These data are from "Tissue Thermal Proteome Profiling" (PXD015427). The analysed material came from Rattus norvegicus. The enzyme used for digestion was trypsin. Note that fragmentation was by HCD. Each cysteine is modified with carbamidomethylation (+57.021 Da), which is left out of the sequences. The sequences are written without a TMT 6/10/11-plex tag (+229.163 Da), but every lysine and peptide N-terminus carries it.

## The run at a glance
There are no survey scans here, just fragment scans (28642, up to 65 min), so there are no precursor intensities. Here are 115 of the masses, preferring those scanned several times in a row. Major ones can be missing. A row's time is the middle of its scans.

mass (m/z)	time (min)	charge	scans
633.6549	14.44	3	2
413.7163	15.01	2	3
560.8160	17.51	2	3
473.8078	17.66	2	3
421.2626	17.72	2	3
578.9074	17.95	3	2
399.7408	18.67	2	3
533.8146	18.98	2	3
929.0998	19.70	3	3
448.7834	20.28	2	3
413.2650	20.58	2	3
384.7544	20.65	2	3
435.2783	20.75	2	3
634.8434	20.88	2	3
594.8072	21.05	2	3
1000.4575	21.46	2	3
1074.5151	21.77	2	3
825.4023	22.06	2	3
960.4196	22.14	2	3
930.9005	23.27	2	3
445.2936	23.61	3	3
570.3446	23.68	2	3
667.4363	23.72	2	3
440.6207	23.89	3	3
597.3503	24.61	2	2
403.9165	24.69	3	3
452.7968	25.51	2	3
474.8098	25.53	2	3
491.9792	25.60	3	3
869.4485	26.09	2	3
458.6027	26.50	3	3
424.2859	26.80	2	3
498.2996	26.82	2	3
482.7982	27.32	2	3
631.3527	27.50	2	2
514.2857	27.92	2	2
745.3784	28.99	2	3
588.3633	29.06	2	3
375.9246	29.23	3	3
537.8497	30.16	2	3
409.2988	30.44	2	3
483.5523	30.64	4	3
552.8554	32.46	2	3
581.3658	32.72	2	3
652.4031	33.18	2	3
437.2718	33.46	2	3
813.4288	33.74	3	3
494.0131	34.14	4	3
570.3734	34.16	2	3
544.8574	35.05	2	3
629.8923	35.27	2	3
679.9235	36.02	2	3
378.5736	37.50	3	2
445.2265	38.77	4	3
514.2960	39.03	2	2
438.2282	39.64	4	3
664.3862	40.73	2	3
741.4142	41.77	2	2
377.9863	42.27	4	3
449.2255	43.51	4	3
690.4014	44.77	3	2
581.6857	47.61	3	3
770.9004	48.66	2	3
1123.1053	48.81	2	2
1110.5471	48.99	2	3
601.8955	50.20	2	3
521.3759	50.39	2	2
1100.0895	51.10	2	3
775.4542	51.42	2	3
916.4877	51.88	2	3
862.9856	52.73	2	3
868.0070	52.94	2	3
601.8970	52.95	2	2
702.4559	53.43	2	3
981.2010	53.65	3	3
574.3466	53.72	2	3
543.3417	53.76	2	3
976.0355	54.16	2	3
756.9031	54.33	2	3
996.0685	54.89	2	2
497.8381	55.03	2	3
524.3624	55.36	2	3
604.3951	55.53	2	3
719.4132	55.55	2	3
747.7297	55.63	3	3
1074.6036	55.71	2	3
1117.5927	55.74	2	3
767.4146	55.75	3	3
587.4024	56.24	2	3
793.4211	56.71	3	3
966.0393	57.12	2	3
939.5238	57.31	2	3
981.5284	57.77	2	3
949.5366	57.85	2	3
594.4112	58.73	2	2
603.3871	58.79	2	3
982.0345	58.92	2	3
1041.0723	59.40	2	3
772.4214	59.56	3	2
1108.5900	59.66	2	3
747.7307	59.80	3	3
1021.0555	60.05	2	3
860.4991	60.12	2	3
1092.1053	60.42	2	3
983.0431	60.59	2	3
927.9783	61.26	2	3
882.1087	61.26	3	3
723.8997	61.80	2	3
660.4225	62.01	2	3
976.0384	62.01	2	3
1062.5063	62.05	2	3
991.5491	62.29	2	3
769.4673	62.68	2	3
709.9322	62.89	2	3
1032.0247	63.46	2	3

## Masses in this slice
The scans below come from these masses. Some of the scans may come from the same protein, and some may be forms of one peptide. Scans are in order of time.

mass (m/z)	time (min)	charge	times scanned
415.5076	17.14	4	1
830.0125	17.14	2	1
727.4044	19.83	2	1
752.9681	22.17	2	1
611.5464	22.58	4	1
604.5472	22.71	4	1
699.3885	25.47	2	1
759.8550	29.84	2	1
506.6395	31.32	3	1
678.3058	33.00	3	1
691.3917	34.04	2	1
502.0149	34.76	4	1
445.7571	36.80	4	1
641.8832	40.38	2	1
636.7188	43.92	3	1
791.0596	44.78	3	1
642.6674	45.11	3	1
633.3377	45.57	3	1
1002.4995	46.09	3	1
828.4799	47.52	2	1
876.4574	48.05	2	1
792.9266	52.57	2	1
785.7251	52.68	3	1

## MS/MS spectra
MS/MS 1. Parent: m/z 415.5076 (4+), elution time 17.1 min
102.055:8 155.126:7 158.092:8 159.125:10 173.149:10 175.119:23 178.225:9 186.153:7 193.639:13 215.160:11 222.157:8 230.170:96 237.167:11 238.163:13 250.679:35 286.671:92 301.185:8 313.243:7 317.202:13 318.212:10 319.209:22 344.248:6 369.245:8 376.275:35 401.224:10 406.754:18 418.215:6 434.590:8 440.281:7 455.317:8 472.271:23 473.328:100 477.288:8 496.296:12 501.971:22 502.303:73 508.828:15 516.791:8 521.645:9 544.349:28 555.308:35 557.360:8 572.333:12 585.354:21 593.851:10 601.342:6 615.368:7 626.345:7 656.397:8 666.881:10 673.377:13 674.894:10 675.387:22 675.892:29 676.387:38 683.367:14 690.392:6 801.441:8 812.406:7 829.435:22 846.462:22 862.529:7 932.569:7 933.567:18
Proposed peptide: RADAGEKPK
Conf.: very high
From: Glutamine--tRNA ligase (Qars1, Q66H61)
Interpreted peaks:
102.055 8 Imm-E
155.126 7 ?
158.092 8 ?
159.125 10 ?
173.149 10 ?
175.119 23 ?
178.225 9 ?
186.153 7 ?
193.639 13 b1^2+
215.160 11 ?
222.157 8 ?
230.170 96 whole tag
237.167 11 y2^2+
238.163 13 ?
250.679 35 ?
286.671 92 b3^2+
301.185 8 ?
313.243 7 ?
317.202 13 ?
318.212 10 ?
319.209 22 ?
344.248 6 ?
369.245 8 ?
376.275 35 y1
401.224 10 ?
406.754 18 ?
418.215 6 ?
434.590 8 ?
440.281 7 b2-NH3
455.317 8 y2-H2O
472.271 23 ?
473.328 100 y2
477.288 8 ?
496.296 12 ?
501.971 22 ?
502.303 73 ?
508.828 15 y5^2+
516.791 8 ?
521.645 9 ?
544.349 28 y6^2+
555.308 35 b3-NH3
557.360 8 ?
572.333 12 b3
585.354 21 ?
593.851 10 b7^2+
601.342 6 ?
615.368 7 int. AGEK
626.345 7 b4-NH3
656.397 8 ?
666.881 10 ?
673.377 13 ?
674.894 10 ?
675.387 22 ?
675.892 29 ?
676.387 38 ?
683.367 14 b5-NH3
690.392 6 ?
801.441 8 a6
812.406 7 b6-NH3
829.435 22 b6
846.462 22 ?
862.529 7 ?
932.569 7 ?
933.567 18 ?

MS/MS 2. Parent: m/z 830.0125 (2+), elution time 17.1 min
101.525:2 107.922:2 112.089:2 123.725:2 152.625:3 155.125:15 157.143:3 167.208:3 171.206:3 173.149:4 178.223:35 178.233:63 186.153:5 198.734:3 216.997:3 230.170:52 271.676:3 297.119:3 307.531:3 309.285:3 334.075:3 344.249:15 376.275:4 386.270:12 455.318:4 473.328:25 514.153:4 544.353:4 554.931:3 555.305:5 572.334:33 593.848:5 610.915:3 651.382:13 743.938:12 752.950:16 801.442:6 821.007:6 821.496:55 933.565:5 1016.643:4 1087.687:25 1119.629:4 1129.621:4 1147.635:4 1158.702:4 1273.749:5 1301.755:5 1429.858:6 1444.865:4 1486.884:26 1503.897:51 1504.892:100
Same neutral mass as scan 1, at another charge and at about the same time. The peaks in common include scan 1's b3, b7^2+, y1 and y2.
Proposed peptide: RADAGEKPK
Conf.: very high
From: Glutamine--tRNA ligase (Qars1, Q66H61)
Interpreted peaks:
101.525 2 ?
107.922 2 ?
112.089 2 ?
123.725 2 ?
152.625 3 ?
155.125 15 ?
157.143 3 ?
167.208 3 ?
171.206 3 ?
173.149 4 ?
178.223 35 ?
178.233 63 ?
186.153 5 ?
198.734 3 ?
216.997 3 ?
230.170 52 whole tag
271.676 3 ?
297.119 3 ?
307.531 3 ?
309.285 3 ?
334.075 3 ?
344.249 15 ?
376.275 4 y1
386.270 12 b1
455.318 4 y2-H2O
473.328 25 y2
514.153 4 ?
544.353 4 ?
554.931 3 ?
555.305 5 b3-NH3
572.334 33 b3
593.848 5 b7^2+
610.915 3 ?
651.382 13 ?
743.938 12 ?
752.950 16 ?
801.442 6 ?
821.007 6 prec-H2O^2+
821.496 55 prec-NH3^2+
933.565 5 ?
1016.643 4 y5
1087.687 25 y6
1119.629 4 ?
1129.621 4 ?
1147.635 4 ?
1158.702 4 ?
1273.749 5 y8
1301.755 5 ?
1429.858 6 ?
1444.865 4 ?
1486.884 26 ?
1503.897 51 ?
1504.892 100 ?

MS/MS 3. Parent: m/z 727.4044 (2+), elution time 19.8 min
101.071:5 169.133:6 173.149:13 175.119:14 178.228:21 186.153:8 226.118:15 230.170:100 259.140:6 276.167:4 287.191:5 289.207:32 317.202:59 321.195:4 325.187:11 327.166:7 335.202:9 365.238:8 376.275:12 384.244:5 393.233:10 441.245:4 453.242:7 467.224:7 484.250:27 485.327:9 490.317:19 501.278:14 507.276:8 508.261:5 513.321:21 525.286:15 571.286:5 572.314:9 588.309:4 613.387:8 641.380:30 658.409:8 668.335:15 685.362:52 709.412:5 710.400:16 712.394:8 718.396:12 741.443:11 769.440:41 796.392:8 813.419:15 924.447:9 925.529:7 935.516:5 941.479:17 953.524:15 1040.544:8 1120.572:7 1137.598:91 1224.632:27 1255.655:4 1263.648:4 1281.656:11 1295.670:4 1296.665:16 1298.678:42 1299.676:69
Proposed peptide: SPVQQPSPQTR
Conf.: very high
From: 5'-nucleotidase, cytosolic IB (Nt5c1b, A0A0G2JX78)
Interpreted peaks:
101.071 5 Imm-Q
169.133 6 ?
173.149 13 ?
175.119 14 y1
178.228 21 ?
186.153 8 ?
226.118 15 int. QP
230.170 100 whole tag
259.140 6 y2-NH3
276.167 4 y2
287.191 5 ?
289.207 32 a1
317.202 59 b1
321.195 4 ?
325.187 11 int. PVQ
327.166 7 int. PQT
335.202 9 ?
365.238 8 ?
376.275 12 ?
384.244 5 ?
393.233 10 ?
441.245 4 ?
453.242 7 int. PVQQ
467.224 7 ?
484.250 27 y4-NH3
485.327 9 a3
490.317 19 ?
501.278 14 y4
507.276 8 ?
508.261 5 ?
513.321 21 b3
525.286 15 ?
571.286 5 y5-NH3
572.314 9 ?
588.309 4 y5
613.387 8 a4
641.380 30 b4
658.409 8 ?
668.335 15 y6-NH3
685.362 52 y6
709.412 5 ?
710.400 16 ?
712.394 8 ?
718.396 12 prec-H2O^2+
741.443 11 a5
769.440 41 b5
796.392 8 y7-NH3
813.419 15 y7
924.447 9 y8-NH3
925.529 7 a7
935.516 5 b7-H2O
941.479 17 y8
953.524 15 b7
1040.544 8 y9
1120.572 7 y10-NH3
1137.598 91 y10
1224.632 27 ?
1255.655 4 ?
1263.648 4 ?
1281.656 11 ?
1295.670 4 ?
1296.665 16 ?
1298.678 42 ?
1299.676 69 ?

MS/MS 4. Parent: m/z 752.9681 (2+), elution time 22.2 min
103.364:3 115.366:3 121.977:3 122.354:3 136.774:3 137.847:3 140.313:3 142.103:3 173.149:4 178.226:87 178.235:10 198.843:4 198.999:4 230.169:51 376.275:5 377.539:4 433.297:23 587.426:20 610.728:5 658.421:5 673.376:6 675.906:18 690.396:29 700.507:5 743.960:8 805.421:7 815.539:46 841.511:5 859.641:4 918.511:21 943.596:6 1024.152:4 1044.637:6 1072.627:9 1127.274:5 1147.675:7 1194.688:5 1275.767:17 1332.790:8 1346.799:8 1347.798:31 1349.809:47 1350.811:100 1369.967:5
Proposed peptide: KIDQEGK
Conf.: very high
From: Complex I assembly factor ACAD9, mitochondrial (Acad9, B1WC61)
Interpreted peaks:
103.364 3 ?
115.366 3 ?
121.977 3 ?
122.354 3 ?
136.774 3 ?
137.847 3 ?
140.313 3 ?
142.103 3 ?
173.149 4 ?
178.226 87 ?
178.235 10 ?
198.843 4 ?
198.999 4 ?
230.169 51 whole tag
376.275 5 y1
377.539 4 ?
433.297 23 y2
587.426 20 b1
610.728 5 ?
658.421 5 ?
673.376 6 y4-NH3
675.906 18 ?
690.396 29 y4
700.507 5 b2
743.960 8 prec-H2O^2+
805.421 7 y5
815.539 46 b3
841.511 5 ?
859.641 4 ?
918.511 21 y6
943.596 6 b4
1024.152 4 ?
1044.637 6 a5
1072.627 9 b5
1127.274 5 ?
1147.675 7 ?
1194.688 5 ?
1275.767 17 ?
1332.790 8 ?
1346.799 8 ?
1347.798 31 ?
1349.809 47 ?
1350.811 100 ?
1369.967 5 ?

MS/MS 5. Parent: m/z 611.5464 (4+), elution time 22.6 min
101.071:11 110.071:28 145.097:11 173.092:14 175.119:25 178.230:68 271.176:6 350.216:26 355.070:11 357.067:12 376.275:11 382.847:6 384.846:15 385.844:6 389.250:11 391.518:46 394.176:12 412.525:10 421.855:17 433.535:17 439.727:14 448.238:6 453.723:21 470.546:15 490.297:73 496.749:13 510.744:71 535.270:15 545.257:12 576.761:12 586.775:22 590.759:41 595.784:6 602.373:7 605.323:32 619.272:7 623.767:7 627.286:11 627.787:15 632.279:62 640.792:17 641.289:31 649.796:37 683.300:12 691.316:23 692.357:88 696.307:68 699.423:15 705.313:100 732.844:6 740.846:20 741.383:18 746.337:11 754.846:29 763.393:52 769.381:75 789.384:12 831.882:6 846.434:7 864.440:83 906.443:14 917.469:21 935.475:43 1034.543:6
Proposed peptide: W[Dioxidation]SPHHNCTQVATASDTTLR
Conf.: high
From: EARP and GARP complex-interacting protein 1 (Eipr1, Q5PPK9)
Interpreted peaks:
101.071 11 Imm-Q
110.071 28 Imm-H
145.097 11 int. AT-CO
173.092 14 int. AT
175.119 25 y1
178.230 68 ?
271.176 6 y2-NH3
350.216 26 ?
355.070 11 ?
357.067 12 ?
376.275 11 ?
382.847 6 ?
384.846 15 ?
385.844 6 ?
389.250 11 y3
391.518 46 ?
394.176 12 b7^3+
412.525 10 ?
421.855 17 ?
433.535 17 ?
439.727 14 ?
448.238 6 b1
453.723 21 b5^2+
470.546 15 b9^3+
490.297 73 y4
496.749 13 ?
510.744 71 b6^2+
535.270 15 b2
545.257 12 ?
576.761 12 ?
586.775 22 ?
590.759 41 b7^2+
595.784 6 ?
602.373 7 ?
605.323 32 y5
619.272 7 ?
623.767 7 ?
627.286 11 ?
627.787 15 ?
632.279 62 b8-H2O^2+
640.792 17 ?
641.289 31 b8^2+
649.796 37 ?
683.300 12 ?
691.316 23 ?
692.357 88 y6
696.307 68 b9-H2O^2+
699.423 15 ?
705.313 100 b9^2+
732.844 6 ?
740.846 20 ?
741.383 18 a4
746.337 11 b10-NH3^2+
754.846 29 b10^2+
763.393 52 y7
769.381 75 b4
789.384 12 ?
831.882 6 b12-H2O^2+
846.434 7 y8-H2O
864.440 83 y8
906.443 14 b5
917.469 21 y9-H2O
935.475 43 y9
1034.543 6 y10

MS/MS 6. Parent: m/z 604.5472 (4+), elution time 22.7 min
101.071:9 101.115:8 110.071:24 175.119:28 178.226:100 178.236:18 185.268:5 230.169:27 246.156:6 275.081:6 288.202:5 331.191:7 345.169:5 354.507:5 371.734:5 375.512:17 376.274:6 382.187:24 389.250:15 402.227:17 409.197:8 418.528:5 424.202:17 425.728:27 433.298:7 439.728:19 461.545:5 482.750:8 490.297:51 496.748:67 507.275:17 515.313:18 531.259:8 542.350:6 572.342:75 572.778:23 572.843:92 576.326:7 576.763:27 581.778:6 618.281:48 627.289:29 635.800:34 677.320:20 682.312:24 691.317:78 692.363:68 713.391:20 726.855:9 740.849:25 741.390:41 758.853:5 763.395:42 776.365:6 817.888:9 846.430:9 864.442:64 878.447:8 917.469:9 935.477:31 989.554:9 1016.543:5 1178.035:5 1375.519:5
Against scan 5, the neutral mass is about 28.00 Da lighter. The peaks in common include that scan's y1, y3, y4, y6, y7, y8 and y9. Shifted by that mass, divided by the ion's charge: scan 5's b2 to 507.275, b4 to 741.390, b5 to 878.447, b5^2+ to 439.728, b6^2+ to 496.748.
Proposed peptide: W[Trp->Kynurenin]SPHHNCTQVATASDTTLR
Conf.: high
From: EARP and GARP complex-interacting protein 1 (Eipr1, Q5PPK9)
Interpreted peaks:
101.071 9 Imm-Q
101.115 8 ?
110.071 24 Imm-H
175.119 28 y1
178.226 100 ?
178.236 18 ?
185.268 5 ?
230.169 27 whole tag
246.156 6 ?
275.081 6 int. NC
288.202 5 y2
331.191 7 ?
345.169 5 ?
354.507 5 ?
371.734 5 ?
375.512 17 ?
376.274 6 ?
382.187 24 ?
389.250 15 y3
402.227 17 ?
409.197 8 ?
418.528 5 b8^3+
424.202 17 ?
425.728 27 ?
433.298 7 ?
439.728 19 b5^2+
461.545 5 ?
482.750 8 ?
490.297 51 y4
496.748 67 b6^2+
507.275 17 b2
515.313 18 ?
531.259 8 ?
542.350 6 ?
572.342 75 ?
572.778 23 ?
572.843 92 ?
576.326 7 a3
576.763 27 b7^2+
581.778 6 ?
618.281 48 b8-H2O^2+
627.289 29 b8^2+
635.800 34 ?
677.320 20 ?
682.312 24 b9-H2O^2+
691.317 78 b9^2+
692.363 68 y6
713.391 20 a4
726.855 9 ?
740.849 25 b10^2+
741.390 41 b4
758.853 5 ?
763.395 42 y7
776.365 6 b11^2+
817.888 9 b12-H2O^2+
846.430 9 y8-H2O
864.442 64 y8
878.447 8 b5
917.469 9 y9-H2O
935.477 31 y9
989.554 9 ?
1016.543 5 y10-H2O
1178.035 5 ?
1375.519 5 ?

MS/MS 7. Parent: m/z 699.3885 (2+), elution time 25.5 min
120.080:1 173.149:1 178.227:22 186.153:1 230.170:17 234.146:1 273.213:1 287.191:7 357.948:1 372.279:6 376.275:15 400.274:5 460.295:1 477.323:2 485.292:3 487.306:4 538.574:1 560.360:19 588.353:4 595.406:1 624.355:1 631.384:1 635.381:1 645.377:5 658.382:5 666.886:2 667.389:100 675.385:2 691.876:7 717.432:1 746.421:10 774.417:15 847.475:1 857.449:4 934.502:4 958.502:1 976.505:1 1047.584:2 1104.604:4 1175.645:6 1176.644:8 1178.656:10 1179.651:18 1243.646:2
Proposed peptide: GLSTADM[Oxidation]TK
Conf.: very high
From: Cytosol aminopeptidase (Lap3, Q68FS4)
Interpreted peaks:
120.080 1 ?
173.149 1 ?
178.227 22 ?
186.153 1 ?
230.170 17 whole tag
234.146 1 ?
273.213 1 ?
287.191 7 b1
357.948 1 ?
372.279 6 a2
376.275 15 y1
400.274 5 b2
460.295 1 y2-NH3
477.323 2 y2
485.292 3 ?
487.306 4 b3
538.574 1 ?
560.360 19 a4
588.353 4 b4
595.406 1 ?
624.355 1 y3
631.384 1 ?
635.381 1 ?
645.377 5 ?
658.382 5 ?
666.886 2 ?
667.389 100 prec-CH4SO^2+
675.385 2 y4-CH4SO
691.876 7 ?
717.432 1 ?
746.421 10 a6
774.417 15 b6
847.475 1 y6-CH4SO
857.449 4 b7-CH4SO
934.502 4 y7-CH4SO
958.502 1 b8-CH4SO
976.505 1 ?
1047.584 2 y8-CH4SO
1104.604 4 ?
1175.645 6 ?
1176.644 8 ?
1178.656 10 ?
1179.651 18 ?
1243.646 2 ?

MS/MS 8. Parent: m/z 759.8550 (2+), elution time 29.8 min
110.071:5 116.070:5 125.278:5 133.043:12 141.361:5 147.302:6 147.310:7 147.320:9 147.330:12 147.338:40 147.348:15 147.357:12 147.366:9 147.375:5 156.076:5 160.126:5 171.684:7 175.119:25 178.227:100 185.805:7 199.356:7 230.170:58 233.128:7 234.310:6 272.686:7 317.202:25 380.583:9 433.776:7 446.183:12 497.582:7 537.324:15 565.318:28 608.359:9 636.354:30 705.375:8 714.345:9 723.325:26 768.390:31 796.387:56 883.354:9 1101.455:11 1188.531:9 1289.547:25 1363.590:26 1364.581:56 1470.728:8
Proposed peptide: STFACPYCGAR
Conf.: very high
From: E3 ubiquitin-protein ligase RNF166 (Rnf166, Q6J1I7)
Interpreted peaks:
110.071 5 ?
116.070 5 ?
125.278 5 ?
133.043 12 Imm-C(cam)
141.361 5 ?
147.302 6 ?
147.310 7 ?
147.320 9 ?
147.330 12 ?
147.338 40 ?
147.348 15 ?
147.357 12 ?
147.366 9 ?
147.375 5 ?
156.076 5 ?
160.126 5 ?
171.684 7 ?
175.119 25 y1
178.227 100 ?
185.805 7 ?
199.356 7 ?
230.170 58 whole tag
233.128 7 ?
234.310 6 ?
272.686 7 ?
317.202 25 b1
380.583 9 ?
433.776 7 ?
446.183 12 y4-NH3
497.582 7 ?
537.324 15 a3
565.318 28 b3
608.359 9 a4
636.354 30 b4
705.375 8 ?
714.345 9 ?
723.325 26 y6
768.390 31 a5
796.387 56 b5
883.354 9 y7
1101.455 11 y9
1188.531 9 ?
1289.547 25 ?
1363.590 26 ?
1364.581 56 ?
1470.728 8 ?

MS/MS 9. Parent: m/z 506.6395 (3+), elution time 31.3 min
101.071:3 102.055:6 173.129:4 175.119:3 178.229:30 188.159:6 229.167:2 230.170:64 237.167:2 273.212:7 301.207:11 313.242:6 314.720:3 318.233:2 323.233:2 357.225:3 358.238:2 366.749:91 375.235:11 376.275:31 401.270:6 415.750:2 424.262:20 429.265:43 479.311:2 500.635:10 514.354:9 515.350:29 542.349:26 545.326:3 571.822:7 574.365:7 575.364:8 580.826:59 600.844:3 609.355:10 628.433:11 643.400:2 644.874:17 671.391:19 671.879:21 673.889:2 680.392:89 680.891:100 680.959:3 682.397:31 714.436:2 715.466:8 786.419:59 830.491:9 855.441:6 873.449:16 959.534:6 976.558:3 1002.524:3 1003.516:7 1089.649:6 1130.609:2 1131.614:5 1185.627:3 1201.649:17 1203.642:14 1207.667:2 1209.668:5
Proposed peptide: AQIEDSLRK
Conf.: very high
From: Uncharacterized protein RGD1310931_predicted (Ccdc124, A6K9Y9)
Interpreted peaks:
101.071 3 Imm-Q
102.055 6 Imm-E
173.129 4 ?
175.119 3 ?
178.229 30 ?
188.159 6 ?
229.167 2 ?
230.170 64 whole tag
237.167 2 ?
273.212 7 a1
301.207 11 b1
313.242 6 ?
314.720 3 y3-NH3^2+
318.233 2 ?
323.233 2 y3^2+
357.225 3 int. SLR
358.238 2 y4-NH3^2+
366.749 91 y4^2+
375.235 11 ?
376.275 31 y1
401.270 6 a2
415.750 2 y5-NH3^2+
424.262 20 y5^2+
429.265 43 b2
479.311 2 ?
500.635 10 prec-H2O^3+
514.354 9 a3
515.350 29 y2-NH3
542.349 26 b3
545.326 3 y7^2+
571.822 7 b8^2+
574.365 7 ?
575.364 8 ?
580.826 59 ?
600.844 3 y8-NH3^2+
609.355 10 y8^2+
628.433 11 y3-NH3
643.400 2 a4
644.874 17 ?
671.391 19 b4
671.879 21 ?
673.889 2 ?
680.392 89 ?
680.891 100 ?
680.959 3 ?
682.397 31 ?
714.436 2 ?
715.466 8 y4-NH3
786.419 59 b5
830.491 9 y5-NH3
855.441 6 b6-H2O
873.449 16 b6
959.534 6 y6-NH3
976.558 3 y6
1002.524 3 ?
1003.516 7 ?
1089.649 6 y7
1130.609 2 ?
1131.614 5 ?
1185.627 3 ?
1201.649 17 ?
1203.642 14 ?
1207.667 2 ?
1209.668 5 ?

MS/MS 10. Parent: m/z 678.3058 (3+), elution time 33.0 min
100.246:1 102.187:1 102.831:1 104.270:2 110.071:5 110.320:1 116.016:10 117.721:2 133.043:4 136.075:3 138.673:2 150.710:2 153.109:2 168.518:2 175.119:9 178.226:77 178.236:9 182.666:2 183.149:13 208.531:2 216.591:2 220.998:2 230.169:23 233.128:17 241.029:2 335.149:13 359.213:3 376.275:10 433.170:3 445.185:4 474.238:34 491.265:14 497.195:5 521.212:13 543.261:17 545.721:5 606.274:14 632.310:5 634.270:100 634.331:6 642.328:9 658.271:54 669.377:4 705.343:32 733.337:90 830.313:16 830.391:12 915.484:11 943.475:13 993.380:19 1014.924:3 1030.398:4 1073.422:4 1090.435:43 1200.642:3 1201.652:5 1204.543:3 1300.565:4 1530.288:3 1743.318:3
Proposed peptide: EDCVPLPYGDHGECR
Conf.: very high
From: T-kininogen 2 (P08932)
Interpreted peaks:
100.246 1 ?
102.187 1 ?
102.831 1 ?
104.270 2 ?
110.071 5 Imm-H
110.320 1 ?
116.016 10 ?
117.721 2 ?
133.043 4 Imm-C(cam)
136.075 3 Imm-Y
138.673 2 ?
150.710 2 ?
153.109 2 ?
168.518 2 ?
175.119 9 y1
178.226 77 ?
178.236 9 ?
182.666 2 ?
183.149 13 ?
208.531 2 ?
216.591 2 ?
220.998 2 ?
230.169 23 whole tag
233.128 17 ?
241.029 2 ?
335.149 13 y2
359.213 3 b1
376.275 10 ?
433.170 3 int. PYGD
445.185 4 ?
474.238 34 b2
491.265 14 ?
497.195 5 y8^2+
521.212 13 y4
543.261 17 ?
545.721 5 y9^2+
606.274 14 a3
632.310 5 ?
634.270 100 b3
634.331 6 ?
642.328 9 ?
658.271 54 y5
669.377 4 ?
705.343 32 a4
733.337 90 b4
830.313 16 y7
830.391 12 b5
915.484 11 a6
943.475 13 b6
993.380 19 y8
1014.924 3 ?
1030.398 4 ?
1073.422 4 ?
1090.435 43 y9
1200.642 3 ?
1201.652 5 ?
1204.543 3 ?
1300.565 4 y11
1530.288 3 ?
1743.318 3 ?

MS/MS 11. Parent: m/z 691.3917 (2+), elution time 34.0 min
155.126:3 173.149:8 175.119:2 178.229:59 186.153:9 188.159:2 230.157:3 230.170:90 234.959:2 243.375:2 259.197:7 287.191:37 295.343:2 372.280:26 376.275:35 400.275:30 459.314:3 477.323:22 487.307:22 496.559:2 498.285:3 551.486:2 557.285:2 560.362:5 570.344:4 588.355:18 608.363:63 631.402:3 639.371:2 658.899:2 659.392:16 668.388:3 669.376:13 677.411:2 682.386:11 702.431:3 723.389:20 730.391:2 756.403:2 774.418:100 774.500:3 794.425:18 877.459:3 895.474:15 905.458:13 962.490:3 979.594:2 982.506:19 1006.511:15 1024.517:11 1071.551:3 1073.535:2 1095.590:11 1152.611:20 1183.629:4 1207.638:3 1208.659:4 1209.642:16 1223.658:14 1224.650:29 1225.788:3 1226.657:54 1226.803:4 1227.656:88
Relative to scan 7, the neutral mass is about 15.99 Da lighter. Shared peaks include scan 7's b1, b2, b3, b4, b6, y1 and y2. Shifted by that mass: scan 7's y3 to 608.363.
Proposed peptide: GLSTADMTK
Conf.: very high
From: Cytosol aminopeptidase (Lap3, Q68FS4)
Interpreted peaks:
155.126 3 ?
173.149 8 ?
175.119 2 ?
178.229 59 ?
186.153 9 ?
188.159 2 ?
230.157 3 ?
230.170 90 whole tag
234.959 2 ?
243.375 2 ?
259.197 7 a1
287.191 37 b1
295.343 2 ?
372.280 26 a2
376.275 35 y1
400.275 30 b2
459.314 3 a3
477.323 22 y2
487.307 22 b3
496.559 2 ?
498.285 3 ?
551.486 2 ?
557.285 2 ?
560.362 5 a4
570.344 4 b4-H2O
588.355 18 b4
608.363 63 y3
631.402 3 ?
639.371 2 ?
658.899 2 ?
659.392 16 b5
668.388 3 ?
669.376 13 ?
677.411 2 ?
682.386 11 prec-H2O^2+
702.431 3 ?
723.389 20 y4
730.391 2 ?
756.403 2 b6-H2O
774.418 100 b6
774.500 3 ?
794.425 18 y5
877.459 3 y6-H2O
895.474 15 y6
905.458 13 b7
962.490 3 ?
979.594 2 ?
982.506 19 y7
1006.511 15 b8
1024.517 11 ?
1071.551 3 ?
1073.535 2 ?
1095.590 11 y8
1152.611 20 ?
1183.629 4 ?
1207.638 3 ?
1208.659 4 ?
1209.642 16 ?
1223.658 14 ?
1224.650 29 ?
1225.788 3 ?
1226.657 54 ?
1226.803 4 ?
1227.656 88 ?

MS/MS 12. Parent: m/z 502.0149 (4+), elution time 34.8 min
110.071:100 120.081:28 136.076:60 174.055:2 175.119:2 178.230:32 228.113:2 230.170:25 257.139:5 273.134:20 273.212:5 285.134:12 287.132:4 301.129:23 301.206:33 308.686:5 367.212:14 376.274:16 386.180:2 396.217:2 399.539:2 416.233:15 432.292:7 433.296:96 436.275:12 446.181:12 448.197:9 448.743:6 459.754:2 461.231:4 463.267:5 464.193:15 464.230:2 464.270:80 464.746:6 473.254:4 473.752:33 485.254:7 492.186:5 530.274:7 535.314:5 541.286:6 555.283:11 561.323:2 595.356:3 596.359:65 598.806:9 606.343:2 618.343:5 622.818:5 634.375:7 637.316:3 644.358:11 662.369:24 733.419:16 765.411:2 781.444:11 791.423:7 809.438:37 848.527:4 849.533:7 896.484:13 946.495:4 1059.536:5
Proposed peptide: AYPTFHYYHYGK
Conf.: very high
From: Protein disulfide-isomerase A5 (Pdia5, Q5I0H9)
Interpreted peaks:
110.071 100 Imm-H
120.081 28 Imm-F
136.076 60 Imm-Y
174.055 2 ?
175.119 2 ?
178.230 32 ?
228.113 2 ?
230.170 25 whole tag
257.139 5 int. FH-CO
273.134 20 int. HY-CO
273.212 5 a1
285.134 12 int. FH
287.132 4 ?
301.129 23 int. HY
301.206 33 b1
308.686 5 ?
367.212 14 y4^2+
376.274 16 y1
386.180 2 int. TFH
396.217 2 ?
399.539 2 y7^3+
416.233 15 ?
432.292 7 ?
433.296 96 y2
436.275 12 a2
446.181 12 ?
448.197 9 int. FHY
448.743 6 y5^2+
459.754 2 ?
461.231 4 ?
463.267 5 ?
464.193 15 int. HYY
464.230 2 ?
464.270 80 b2
464.746 6 b6-H2O^2+
473.254 4 ?
473.752 33 b6^2+
485.254 7 ?
492.186 5 ?
530.274 7 y6^2+
535.314 5 ?
541.286 6 ?
555.283 11 b7^2+
561.323 2 b3
595.356 3 ?
596.359 65 y3
598.806 9 y7^2+
606.343 2 ?
618.343 5 ?
622.818 5 ?
634.375 7 a4
637.316 3 ?
644.358 11 b4-H2O
662.369 24 b4
733.419 16 y4
765.411 2 ?
781.444 11 a5
791.423 7 b5-H2O
809.438 37 b5
848.527 4 ?
849.533 7 ?
896.484 13 y5
946.495 4 b6
1059.536 5 y6

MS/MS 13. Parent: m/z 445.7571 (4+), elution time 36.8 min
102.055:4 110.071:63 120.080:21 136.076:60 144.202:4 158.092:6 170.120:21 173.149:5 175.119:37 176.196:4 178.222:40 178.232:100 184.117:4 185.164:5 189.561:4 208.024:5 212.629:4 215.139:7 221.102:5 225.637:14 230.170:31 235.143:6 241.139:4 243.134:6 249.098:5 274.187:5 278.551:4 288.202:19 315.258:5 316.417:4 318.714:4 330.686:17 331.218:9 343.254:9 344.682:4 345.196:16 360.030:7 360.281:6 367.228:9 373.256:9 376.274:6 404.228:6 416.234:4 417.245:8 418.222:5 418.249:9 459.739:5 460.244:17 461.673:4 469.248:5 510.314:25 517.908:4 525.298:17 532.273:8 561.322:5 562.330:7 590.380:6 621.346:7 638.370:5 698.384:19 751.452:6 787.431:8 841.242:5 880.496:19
Proposed peptide: HTGYVIELQHVVR
Conf.: very high
From: Glutamine--tRNA ligase (Qars1, Q66H61)
Interpreted peaks:
102.055 4 Imm-E
110.071 63 Imm-H
120.080 21 ?
136.076 60 Imm-Y
144.202 4 ?
158.092 6 y1-NH3
170.120 21 ?
173.149 5 ?
175.119 37 y1
176.196 4 ?
178.222 40 ?
178.232 100 ?
184.117 4 b1^2+
185.164 5 ?
189.561 4 ?
208.024 5 ?
212.629 4 ?
215.139 7 ?
221.102 5 ?
225.637 14 b2-H2O^2+
230.170 31 whole tag
235.143 6 ?
241.139 4 ?
243.134 6 ?
249.098 5 ?
274.187 5 y2
278.551 4 ?
288.202 19 ?
315.258 5 ?
316.417 4 ?
318.714 4 ?
330.686 17 ?
331.218 9 ?
343.254 9 ?
344.682 4 b4^2+
345.196 16 ?
360.030 7 ?
360.281 6 ?
367.228 9 b1
373.256 9 y3
376.274 6 ?
404.228 6 ?
416.234 4 ?
417.245 8 ?
418.222 5 ?
418.249 9 ?
459.739 5 ?
460.244 17 ?
461.673 4 ?
469.248 5 ?
510.314 25 y4
517.908 4 ?
525.298 17 b3
532.273 8 ?
561.322 5 ?
562.330 7 ?
590.380 6 ?
621.346 7 y5-NH3
638.370 5 y5
698.384 19 y12-H2O^2+
751.452 6 y6
787.431 8 b5
841.242 5 ?
880.496 19 y7

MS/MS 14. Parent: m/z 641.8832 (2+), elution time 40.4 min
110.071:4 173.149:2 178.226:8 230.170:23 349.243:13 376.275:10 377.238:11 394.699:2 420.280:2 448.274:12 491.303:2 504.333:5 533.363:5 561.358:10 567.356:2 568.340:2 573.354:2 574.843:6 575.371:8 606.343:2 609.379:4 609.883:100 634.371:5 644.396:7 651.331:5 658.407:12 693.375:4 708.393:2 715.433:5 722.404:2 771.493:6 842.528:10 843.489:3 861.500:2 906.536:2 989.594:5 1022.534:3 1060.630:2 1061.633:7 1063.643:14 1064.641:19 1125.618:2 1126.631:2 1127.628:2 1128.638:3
Proposed peptide: FALM[Oxidation]AQK
Conf.: very high
From: Complex I assembly factor ACAD9, mitochondrial (Acad9, B1WC61)
Interpreted peaks:
110.071 4 ?
173.149 2 ?
178.226 8 ?
230.170 23 whole tag
349.243 13 a1
376.275 10 y1
377.238 11 b1
394.699 2 ?
420.280 2 a2
448.274 12 b2
491.303 2 ?
504.333 5 y2
533.363 5 a3
561.358 10 b3
567.356 2 ?
568.340 2 ?
573.354 2 ?
574.843 6 ?
575.371 8 y3
606.343 2 ?
609.379 4 ?
609.883 100 prec-CH4SO^2+
634.371 5 ?
644.396 7 b4-CH4SO
651.331 5 ?
658.407 12 y4-CH4SO
693.375 4 ?
708.393 2 b4
715.433 5 b5-CH4SO
722.404 2 y4
771.493 6 y5-CH4SO
842.528 10 y6-CH4SO
843.489 3 b6-CH4SO
861.500 2 ?
906.536 2 ?
989.594 5 ?
1022.534 3 ?
1060.630 2 ?
1061.633 7 ?
1063.643 14 ?
1064.641 19 ?
1125.618 2 ?
1126.631 2 ?
1127.628 2 ?
1128.638 3 ?

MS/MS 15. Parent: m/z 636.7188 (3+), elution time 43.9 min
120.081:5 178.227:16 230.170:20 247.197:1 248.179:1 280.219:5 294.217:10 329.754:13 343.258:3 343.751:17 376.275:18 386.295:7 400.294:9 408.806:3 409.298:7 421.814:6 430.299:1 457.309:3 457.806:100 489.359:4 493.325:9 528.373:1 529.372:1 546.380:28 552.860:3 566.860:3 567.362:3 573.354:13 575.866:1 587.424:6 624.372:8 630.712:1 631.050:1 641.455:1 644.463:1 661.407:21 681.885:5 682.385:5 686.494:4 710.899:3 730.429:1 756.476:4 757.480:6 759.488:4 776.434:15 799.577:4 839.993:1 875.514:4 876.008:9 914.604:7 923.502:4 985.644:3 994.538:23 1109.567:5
Proposed peptide: KVIN[Deamidated]AFDDGLK
Conf.: very high
From: 0 beta-2 globin (0 beta-2 globin, Q62670)
Interpreted peaks:
120.081 5 Imm-F
178.227 16 ?
230.170 20 whole tag
247.197 1 ?
248.179 1 ?
280.219 5 ?
294.217 10 b1^2+
329.754 13 ?
343.258 3 ?
343.751 17 b2^2+
376.275 18 y1
386.295 7 ?
400.294 9 b3^2+
408.806 3 ?
409.298 7 ?
421.814 6 ?
430.299 1 ?
457.309 3 ?
457.806 100 b4^2+
489.359 4 y2
493.325 9 b5^2+
528.373 1 y3-H2O
529.372 1 ?
546.380 28 y3
552.860 3 ?
566.860 3 b6^2+
567.362 3 b6^2+ isotope
573.354 13 ?
575.866 1 ?
587.424 6 b1
624.372 8 b7^2+
630.712 1 prec-H2O^3+
631.050 1 prec-H2O^3+ isotope
641.455 1 ?
644.463 1 ?
661.407 21 y4
681.885 5 b8^2+
682.385 5 b8^2+ isotope
686.494 4 b2
710.899 3 ?
730.429 1 ?
756.476 4 ?
757.480 6 ?
759.488 4 ?
776.434 15 y5
799.577 4 b3
839.993 1 ?
875.514 4 ?
876.008 9 ?
914.604 7 b4
923.502 4 y6
985.644 3 b5
994.538 23 y7
1109.567 5 y8

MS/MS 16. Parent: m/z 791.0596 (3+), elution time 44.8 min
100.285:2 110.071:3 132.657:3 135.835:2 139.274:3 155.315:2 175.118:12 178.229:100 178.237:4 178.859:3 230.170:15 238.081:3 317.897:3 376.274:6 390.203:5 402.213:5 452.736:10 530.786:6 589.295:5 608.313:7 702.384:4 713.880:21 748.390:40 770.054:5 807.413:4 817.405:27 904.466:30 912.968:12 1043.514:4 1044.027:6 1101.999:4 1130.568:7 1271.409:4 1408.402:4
Proposed peptide: CQALDM[Oxidation]M[Oxidation]ISRPPGFSPFR
Conf.: high
From: T-kininogen 2 (P08932) (or a close relative)
Interpreted peaks:
100.285 2 ?
110.071 3 ?
132.657 3 ?
135.835 2 ?
139.274 3 ?
155.315 2 ?
175.118 12 y1
178.229 100 ?
178.237 4 ?
178.859 3 ?
230.170 15 whole tag
238.081 3 ?
317.897 3 ?
376.274 6 ?
390.203 5 b1
402.213 5 y3-NH3
452.736 10 y8^2+
530.786 6 y9^2+
589.295 5 b3
608.313 7 ?
702.384 4 b4
713.880 21 ?
748.390 40 ?
770.054 5 ?
807.413 4 y7
817.405 27 b5
904.466 30 y8
912.968 12 ?
1043.514 4 ?
1044.027 6 ?
1101.999 4 ?
1130.568 7 y10-NH3
1271.409 4 ?
1408.402 4 ?

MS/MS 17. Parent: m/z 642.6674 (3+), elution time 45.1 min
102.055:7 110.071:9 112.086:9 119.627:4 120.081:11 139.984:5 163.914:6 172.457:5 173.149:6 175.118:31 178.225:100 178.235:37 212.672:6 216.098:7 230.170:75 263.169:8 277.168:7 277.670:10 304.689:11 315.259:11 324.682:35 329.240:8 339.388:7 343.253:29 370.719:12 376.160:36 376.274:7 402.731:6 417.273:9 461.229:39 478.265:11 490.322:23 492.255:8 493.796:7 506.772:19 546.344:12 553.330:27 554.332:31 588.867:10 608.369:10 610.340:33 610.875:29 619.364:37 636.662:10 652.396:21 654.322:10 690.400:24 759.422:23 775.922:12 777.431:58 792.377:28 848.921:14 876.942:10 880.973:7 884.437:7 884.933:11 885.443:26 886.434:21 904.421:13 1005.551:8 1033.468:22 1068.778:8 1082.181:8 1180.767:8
Proposed peptide: LFEASVETGDRVW[Dioxidation]R
Conf.: high
From: Cytosol aminopeptidase (Lap3, Q68FS4)
Interpreted peaks:
102.055 7 Imm-E
110.071 9 ?
112.086 9 Imm-R-NH3
119.627 4 ?
120.081 11 Imm-F
139.984 5 ?
163.914 6 ?
172.457 5 ?
173.149 6 ?
175.118 31 y1
178.225 100 ?
178.235 37 ?
212.672 6 ?
216.098 7 ?
230.170 75 whole tag
263.169 8 ?
277.168 7 ?
277.670 10 ?
304.689 11 ?
315.259 11 a1
324.682 35 y4^2+
329.240 8 ?
339.388 7 ?
343.253 29 b1
370.719 12 ?
376.160 36 y2-NH3
376.274 7 ?
402.731 6 ?
417.273 9 ?
461.229 39 y7^2+
478.265 11 ?
490.322 23 b2
492.255 8 y3
493.796 7 ?
506.772 19 ?
546.344 12 ?
553.330 27 ?
554.332 31 ?
588.867 10 ?
608.369 10 ?
610.340 33 ?
610.875 29 ?
619.364 37 b3
636.662 10 prec-H2O^3+
652.396 21 ?
654.322 10 y11^2+
690.400 24 b4
759.422 23 b5-H2O
775.922 12 ?
777.431 58 b5
792.377 28 y13^2+
848.921 14 ?
876.942 10 ?
880.973 7 ?
884.437 7 ?
884.933 11 ?
885.443 26 ?
886.434 21 ?
904.421 13 y7-NH3
1005.551 8 b7
1033.468 22 y8-NH3
1068.778 8 ?
1082.181 8 ?
1180.767 8 ?

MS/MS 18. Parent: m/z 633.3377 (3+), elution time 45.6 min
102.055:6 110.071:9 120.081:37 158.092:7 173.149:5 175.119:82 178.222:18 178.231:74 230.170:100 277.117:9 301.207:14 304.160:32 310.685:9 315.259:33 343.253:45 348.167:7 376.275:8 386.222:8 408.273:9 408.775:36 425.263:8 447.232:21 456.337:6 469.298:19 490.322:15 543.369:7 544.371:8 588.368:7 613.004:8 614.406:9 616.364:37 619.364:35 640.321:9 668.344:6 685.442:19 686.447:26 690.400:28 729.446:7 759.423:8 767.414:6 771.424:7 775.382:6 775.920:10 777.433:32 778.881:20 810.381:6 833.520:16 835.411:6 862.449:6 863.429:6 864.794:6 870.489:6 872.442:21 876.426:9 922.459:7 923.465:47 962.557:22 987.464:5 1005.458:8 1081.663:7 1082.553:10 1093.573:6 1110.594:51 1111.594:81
Compared with scan 17, the neutral mass is about 27.99 Da lighter. The peaks in common include scan 17's b1, b2, b3, b4, b5 and y1. Moved by the same mass, divided by the ion's charge: scan 17's y4^2+ to 310.685, y7^2+ to 447.232, y11^2+ to 640.321.
Proposed peptide: LFEASVETGDRVW[Trp->Kynurenin]R
Conf.: high
From: Cytosol aminopeptidase (Lap3, Q68FS4)
Interpreted peaks:
102.055 6 Imm-E
110.071 9 ?
120.081 37 Imm-F
158.092 7 y1-NH3
173.149 5 ?
175.119 82 y1
178.222 18 ?
178.231 74 ?
230.170 100 whole tag
277.117 9 ?
301.207 14 ?
304.160 32 ?
310.685 9 y4^2+
315.259 33 a1
343.253 45 b1
348.167 7 y2-NH3
376.275 8 ?
386.222 8 ?
408.273 9 ?
408.775 36 ?
425.263 8 ?
447.232 21 y7^2+
456.337 6 ?
469.298 19 ?
490.322 15 b2
543.369 7 ?
544.371 8 ?
588.368 7 ?
613.004 8 ?
614.406 9 ?
616.364 37 ?
619.364 35 b3
640.321 9 y11^2+
668.344 6 ?
685.442 19 ?
686.447 26 ?
690.400 28 b4
729.446 7 ?
759.423 8 b5-H2O
767.414 6 b12^2+
771.424 7 ?
775.382 6 y6-NH3
775.920 10 ?
777.433 32 b5
778.881 20 ?
810.381 6 ?
833.520 16 ?
835.411 6 ?
862.449 6 b13^2+
863.429 6 ?
864.794 6 ?
870.489 6 ?
872.442 21 ?
876.426 9 y7-NH3
922.459 7 ?
923.465 47 ?
962.557 22 ?
987.464 5 ?
1005.458 8 ?
1081.663 7 ?
1082.553 10 ?
1093.573 6 ?
1110.594 51 ?
1111.594 81 ?

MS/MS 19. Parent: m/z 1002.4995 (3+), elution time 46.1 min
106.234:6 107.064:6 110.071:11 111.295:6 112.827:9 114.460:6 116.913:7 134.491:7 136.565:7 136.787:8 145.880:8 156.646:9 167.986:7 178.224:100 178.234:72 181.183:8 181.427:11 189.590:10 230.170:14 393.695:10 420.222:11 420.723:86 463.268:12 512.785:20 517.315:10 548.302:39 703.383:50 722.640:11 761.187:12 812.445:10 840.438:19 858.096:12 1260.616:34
Proposed peptide: LSSGEHIAAFCLTEPASGSDAASIQTR
Conf.: low
From: Complex I assembly factor ACAD9, mitochondrial (Acad9, B1WC61), if the peptide is right
Interpreted peaks:
106.234 6 ?
107.064 6 ?
110.071 11 Imm-H
111.295 6 ?
112.827 9 ?
114.460 6 ?
116.913 7 ?
134.491 7 ?
136.565 7 ?
136.787 8 ?
145.880 8 ?
156.646 9 ?
167.986 7 ?
178.224 100 ?
178.234 72 ?
181.183 8 ?
181.427 11 ?
189.590 10 ?
230.170 14 whole tag
393.695 10 ?
420.222 11 ?
420.723 86 b6^2+
463.268 12 ?
512.785 20 b8^2+
517.315 10 b3
548.302 39 b9^2+
703.383 50 b5
722.640 11 ?
761.187 12 ?
812.445 10 a6
840.438 19 b6
858.096 12 ?
1260.616 34 y13

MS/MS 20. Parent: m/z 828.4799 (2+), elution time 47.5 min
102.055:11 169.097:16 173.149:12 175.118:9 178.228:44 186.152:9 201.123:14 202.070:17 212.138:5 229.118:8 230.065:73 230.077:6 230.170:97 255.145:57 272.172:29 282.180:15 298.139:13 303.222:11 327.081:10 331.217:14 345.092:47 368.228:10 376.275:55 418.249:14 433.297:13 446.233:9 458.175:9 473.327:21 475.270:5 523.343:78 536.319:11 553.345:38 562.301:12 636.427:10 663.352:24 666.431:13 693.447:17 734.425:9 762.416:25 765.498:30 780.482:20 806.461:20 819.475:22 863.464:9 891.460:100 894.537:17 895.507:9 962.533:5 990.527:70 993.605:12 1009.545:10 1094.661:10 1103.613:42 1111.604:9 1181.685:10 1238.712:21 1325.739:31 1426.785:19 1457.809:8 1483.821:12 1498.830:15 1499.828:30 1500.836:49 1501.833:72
Proposed peptide: TSGSTVEVIPALPR
Conf.: very high
From: Trafficking protein particle complex subunit 9 (Trappc9, E9PU02)
Interpreted peaks:
102.055 11 Imm-E
169.097 16 int. PA
173.149 12 ?
175.118 9 y1
178.228 44 ?
186.152 9 ?
201.123 14 int. TV
202.070 17 ?
212.138 5 ?
229.118 8 int. VE
230.065 73 ?
230.077 6 ?
230.170 97 whole tag
255.145 57 y2-NH3
272.172 29 y2
282.180 15 int. IPA
298.139 13 ?
303.222 11 a1
327.081 10 ?
331.217 14 b1
345.092 47 ?
368.228 10 y3-NH3
376.275 55 ?
418.249 14 b2
433.297 13 ?
446.233 9 ?
458.175 9 ?
473.327 21 ?
475.270 5 b3
523.343 78 ?
536.319 11 y5-NH3
553.345 38 y5
562.301 12 b4
636.427 10 ?
663.352 24 b5
666.431 13 y6
693.447 17 ?
734.425 9 a6
762.416 25 b6
765.498 30 y7
780.482 20 ?
806.461 20 ?
819.475 22 prec-H2O^2+
863.464 9 a7
891.460 100 b7
894.537 17 y8
895.507 9 ?
962.533 5 a8
990.527 70 b8
993.605 12 y9
1009.545 10 ?
1094.661 10 y10
1103.613 42 b9
1111.604 9 ?
1181.685 10 y11
1238.712 21 y12
1325.739 31 y13
1426.785 19 ?
1457.809 8 ?
1483.821 12 ?
1498.830 15 ?
1499.828 30 ?
1500.836 49 ?
1501.833 72 ?

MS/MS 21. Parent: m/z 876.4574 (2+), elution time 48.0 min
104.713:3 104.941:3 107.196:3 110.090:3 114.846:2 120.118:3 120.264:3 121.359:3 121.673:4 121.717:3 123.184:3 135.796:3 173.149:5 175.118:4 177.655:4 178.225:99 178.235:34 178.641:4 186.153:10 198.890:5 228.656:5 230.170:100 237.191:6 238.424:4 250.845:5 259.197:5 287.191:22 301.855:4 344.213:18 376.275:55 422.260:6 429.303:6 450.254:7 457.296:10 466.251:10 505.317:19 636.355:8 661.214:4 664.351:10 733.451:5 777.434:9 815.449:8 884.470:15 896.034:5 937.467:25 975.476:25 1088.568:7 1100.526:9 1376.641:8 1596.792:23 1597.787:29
Proposed peptide: GYP[Oxidation]TICYFEK
Conf.: moderate
From: Protein disulfide-isomerase A5 (Pdia5, Q5I0H9), if the peptide is right
Interpreted peaks:
104.713 3 ?
104.941 3 ?
107.196 3 ?
110.090 3 ?
114.846 2 ?
120.118 3 ?
120.264 3 ?
121.359 3 ?
121.673 4 ?
121.717 3 ?
123.184 3 ?
135.796 3 ?
173.149 5 ?
175.118 4 ?
177.655 4 ?
178.225 99 ?
178.235 34 ?
178.641 4 ?
186.153 10 ?
198.890 5 ?
228.656 5 ?
230.170 100 whole tag
237.191 6 ?
238.424 4 ?
250.845 5 ?
259.197 5 a1
287.191 22 b1
301.855 4 ?
344.213 18 ?
376.275 55 y1
422.260 6 a2
429.303 6 ?
450.254 7 b2
457.296 10 ?
466.251 10 ?
505.317 19 y2
636.355 8 a4
661.214 4 ?
664.351 10 b4
733.451 5 ?
777.434 9 b5
815.449 8 y4
884.470 15 ?
896.034 5 ?
937.467 25 b6
975.476 25 y5
1088.568 7 y6
1100.526 9 b7
1376.641 8 b9
1596.792 23 ?
1597.787 29 ?

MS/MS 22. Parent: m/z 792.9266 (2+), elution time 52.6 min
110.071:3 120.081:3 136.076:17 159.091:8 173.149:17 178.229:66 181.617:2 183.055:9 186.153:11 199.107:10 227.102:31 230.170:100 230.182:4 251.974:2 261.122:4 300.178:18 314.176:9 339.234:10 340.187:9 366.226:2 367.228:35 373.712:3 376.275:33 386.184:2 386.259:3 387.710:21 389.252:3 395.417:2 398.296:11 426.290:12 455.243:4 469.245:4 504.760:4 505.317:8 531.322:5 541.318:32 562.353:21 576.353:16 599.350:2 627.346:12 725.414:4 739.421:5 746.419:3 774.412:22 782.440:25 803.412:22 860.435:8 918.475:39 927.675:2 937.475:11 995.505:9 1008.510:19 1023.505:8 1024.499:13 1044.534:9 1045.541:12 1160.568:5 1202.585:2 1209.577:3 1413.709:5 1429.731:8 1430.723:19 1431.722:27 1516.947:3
Proposed peptide: PVDFN[Deamidated]GYWK
Conf.: very high
From: Retinol-binding protein 1 (Rbp1, P02696)
Interpreted peaks:
110.071 3 ?
120.081 3 Imm-F
136.076 17 Imm-Y
159.091 8 Imm-W
173.149 17 ?
178.229 66 ?
181.617 2 ?
183.055 9 ?
186.153 11 ?
199.107 10 ?
227.102 31 ?
230.170 100 whole tag
230.182 4 ?
251.974 2 ?
261.122 4 ?
300.178 18 ?
314.176 9 ?
339.234 10 ?
340.187 9 ?
366.226 2 ?
367.228 35 ?
373.712 3 ?
376.275 33 y1
386.184 2 ?
386.259 3 ?
387.710 21 ?
389.252 3 ?
395.417 2 ?
398.296 11 a2
426.290 12 b2
455.243 4 ?
469.245 4 ?
504.760 4 ?
505.317 8 ?
531.322 5 ?
541.318 32 b3
562.353 21 y2
576.353 16 ?
599.350 2 ?
627.346 12 ?
725.414 4 y3
739.421 5 ?
746.419 3 ?
774.412 22 ?
782.440 25 y4
803.412 22 b5
860.435 8 b6
918.475 39 ?
927.675 2 ?
937.475 11 ?
995.505 9 a7
1008.510 19 ?
1023.505 8 b7
1024.499 13 ?
1044.534 9 y6
1045.541 12 ?
1160.568 5 ?
1202.585 2 ?
1209.577 3 b8
1413.709 5 ?
1429.731 8 ?
1430.723 19 ?
1431.722 27 ?
1516.947 3 ?

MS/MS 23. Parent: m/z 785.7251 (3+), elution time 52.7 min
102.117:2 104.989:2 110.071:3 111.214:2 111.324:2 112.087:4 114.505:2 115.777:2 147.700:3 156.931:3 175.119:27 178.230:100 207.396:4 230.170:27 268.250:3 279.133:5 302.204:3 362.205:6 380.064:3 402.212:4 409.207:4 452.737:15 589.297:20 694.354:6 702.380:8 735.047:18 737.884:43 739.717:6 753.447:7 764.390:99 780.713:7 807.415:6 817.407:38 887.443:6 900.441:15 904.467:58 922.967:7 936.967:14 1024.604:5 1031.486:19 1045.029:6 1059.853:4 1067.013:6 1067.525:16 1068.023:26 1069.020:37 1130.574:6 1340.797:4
Relative to scan 16, this peptide measures about 16.00 Da lighter. Shared peaks include scan 16's b3, b4, b5, y1, y7, y8 and y8^2+.
Proposed peptide: CQALDM[Oxidation]MISRPPGFSPFR
Conf.: moderate
Other candidates: CQALDMM[Oxidation]ISRPPGFSPFR, very low
Same sequence; the site is what is uncertain.
From: T-kininogen 2 (P08932) (or a close relative)
Interpreted peaks for the first candidate:
102.117 2 ?
104.989 2 ?
110.071 3 ?
111.214 2 ?
111.324 2 ?
112.087 4 Imm-R-NH3
114.505 2 ?
115.777 2 ?
147.700 3 ?
156.931 3 ?
175.119 27 y1
178.230 100 ?
207.396 4 ?
230.170 27 whole tag
268.250 3 ?
279.133 5 ?
302.204 3 ?
362.205 6 a1
380.064 3 ?
402.212 4 y3-NH3
409.207 4 ?
452.737 15 y8^2+
589.297 20 b3
694.354 6 ?
702.380 8 b4
735.047 18 ?
737.884 43 ?
739.717 6 ?
753.447 7 ?
764.390 99 prec-CH4SO^3+
780.713 7 ?
807.415 6 y7
817.407 38 b5
887.443 6 y8-NH3
900.441 15 b6-CH4SO
904.467 58 y8
922.967 7 ?
936.967 14 ?
1024.604 5 ?
1031.486 19 b7-CH4SO
1045.029 6 ?
1059.853 4 ?
1067.013 6 ?
1067.525 16 ?
1068.023 26 ?
1069.020 37 ?
1130.574 6 y10-NH3
1340.797 4 ?

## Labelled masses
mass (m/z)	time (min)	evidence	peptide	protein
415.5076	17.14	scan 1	RADAGEKPK	Qars1
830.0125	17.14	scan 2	RADAGEKPK	Qars1
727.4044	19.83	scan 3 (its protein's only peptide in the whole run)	SPVQQPSPQTR	Nt5c1b (rests on one peptide)
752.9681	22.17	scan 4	KIDQEGK	Acad9
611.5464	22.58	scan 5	W[Dioxidation]SPHHNCTQVATASDTTLR	Eipr1
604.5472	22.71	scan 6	W[Trp->Kynurenin]SPHHNCTQVATASDTTLR	Eipr1
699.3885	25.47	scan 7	GLSTADM[Oxidation]TK	Lap3
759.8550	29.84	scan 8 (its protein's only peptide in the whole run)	STFACPYCGAR	Rnf166 (rests on one peptide)
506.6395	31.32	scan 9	AQIEDSLRK	Ccdc124
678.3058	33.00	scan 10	EDCVPLPYGDHGECR	T-kininogen 2 (P08932)
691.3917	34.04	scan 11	GLSTADMTK	Lap3
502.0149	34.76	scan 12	AYPTFHYYHYGK	Pdia5
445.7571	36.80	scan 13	HTGYVIELQHVVR	Qars1
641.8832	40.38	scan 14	FALM[Oxidation]AQK	Acad9
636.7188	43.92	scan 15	KVIN[Deamidated]AFDDGLK	0 beta-2 globin
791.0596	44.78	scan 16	CQALDM[Oxidation]M[Oxidation]ISRPPGFSPFR	T-kininogen 2 (P08932) (or a close relative)
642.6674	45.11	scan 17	LFEASVETGDRVW[Dioxidation]R	Lap3
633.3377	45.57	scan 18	LFEASVETGDRVW[Trp->Kynurenin]R	Lap3
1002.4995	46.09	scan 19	LSSGEHIAAFCLTEPASGSDAASIQTR (uncertain)	Acad9, if the peptide is right
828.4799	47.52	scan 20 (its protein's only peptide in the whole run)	TSGSTVEVIPALPR	Trappc9 (rests on one peptide)
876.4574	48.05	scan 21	GYP[Oxidation]TICYFEK (uncertain)	Pdia5, if the peptide is right
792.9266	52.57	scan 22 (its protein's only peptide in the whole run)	PVDFN[Deamidated]GYWK	Rbp1 (rests on one peptide)
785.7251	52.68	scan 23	CQALDM[Oxidation]MISRPPGFSPFR (site uncertain)	T-kininogen 2 (P08932) (or a close relative)

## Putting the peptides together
- Scans 1, 2 and 13: 2 peptides of Glutamine--tRNA ligase (Qars1, Q66H61). These scans cover residues 640-652 and 667-675 of its 775 residues.
- Scans 4 and 14: 2 peptides of Complex I assembly factor ACAD9, mitochondrial (Acad9, B1WC61). These scans cover residues 90-96 and 350-356 of its 625 residues. Scan 19 may belong here too.
- Scans 7, 11, 17 and 18: 2 peptides of Cytosol aminopeptidase (Lap3, Q68FS4). These scans cover residues 26-34 and 418-431 of its 519 residues.
- Scans 10, 16 and 23: 2 peptides of T-kininogen 2 (P08932). These scans cover residues 215-229 and 369-386 of its 430 residues. 1 of the peptides could also come from a close relative.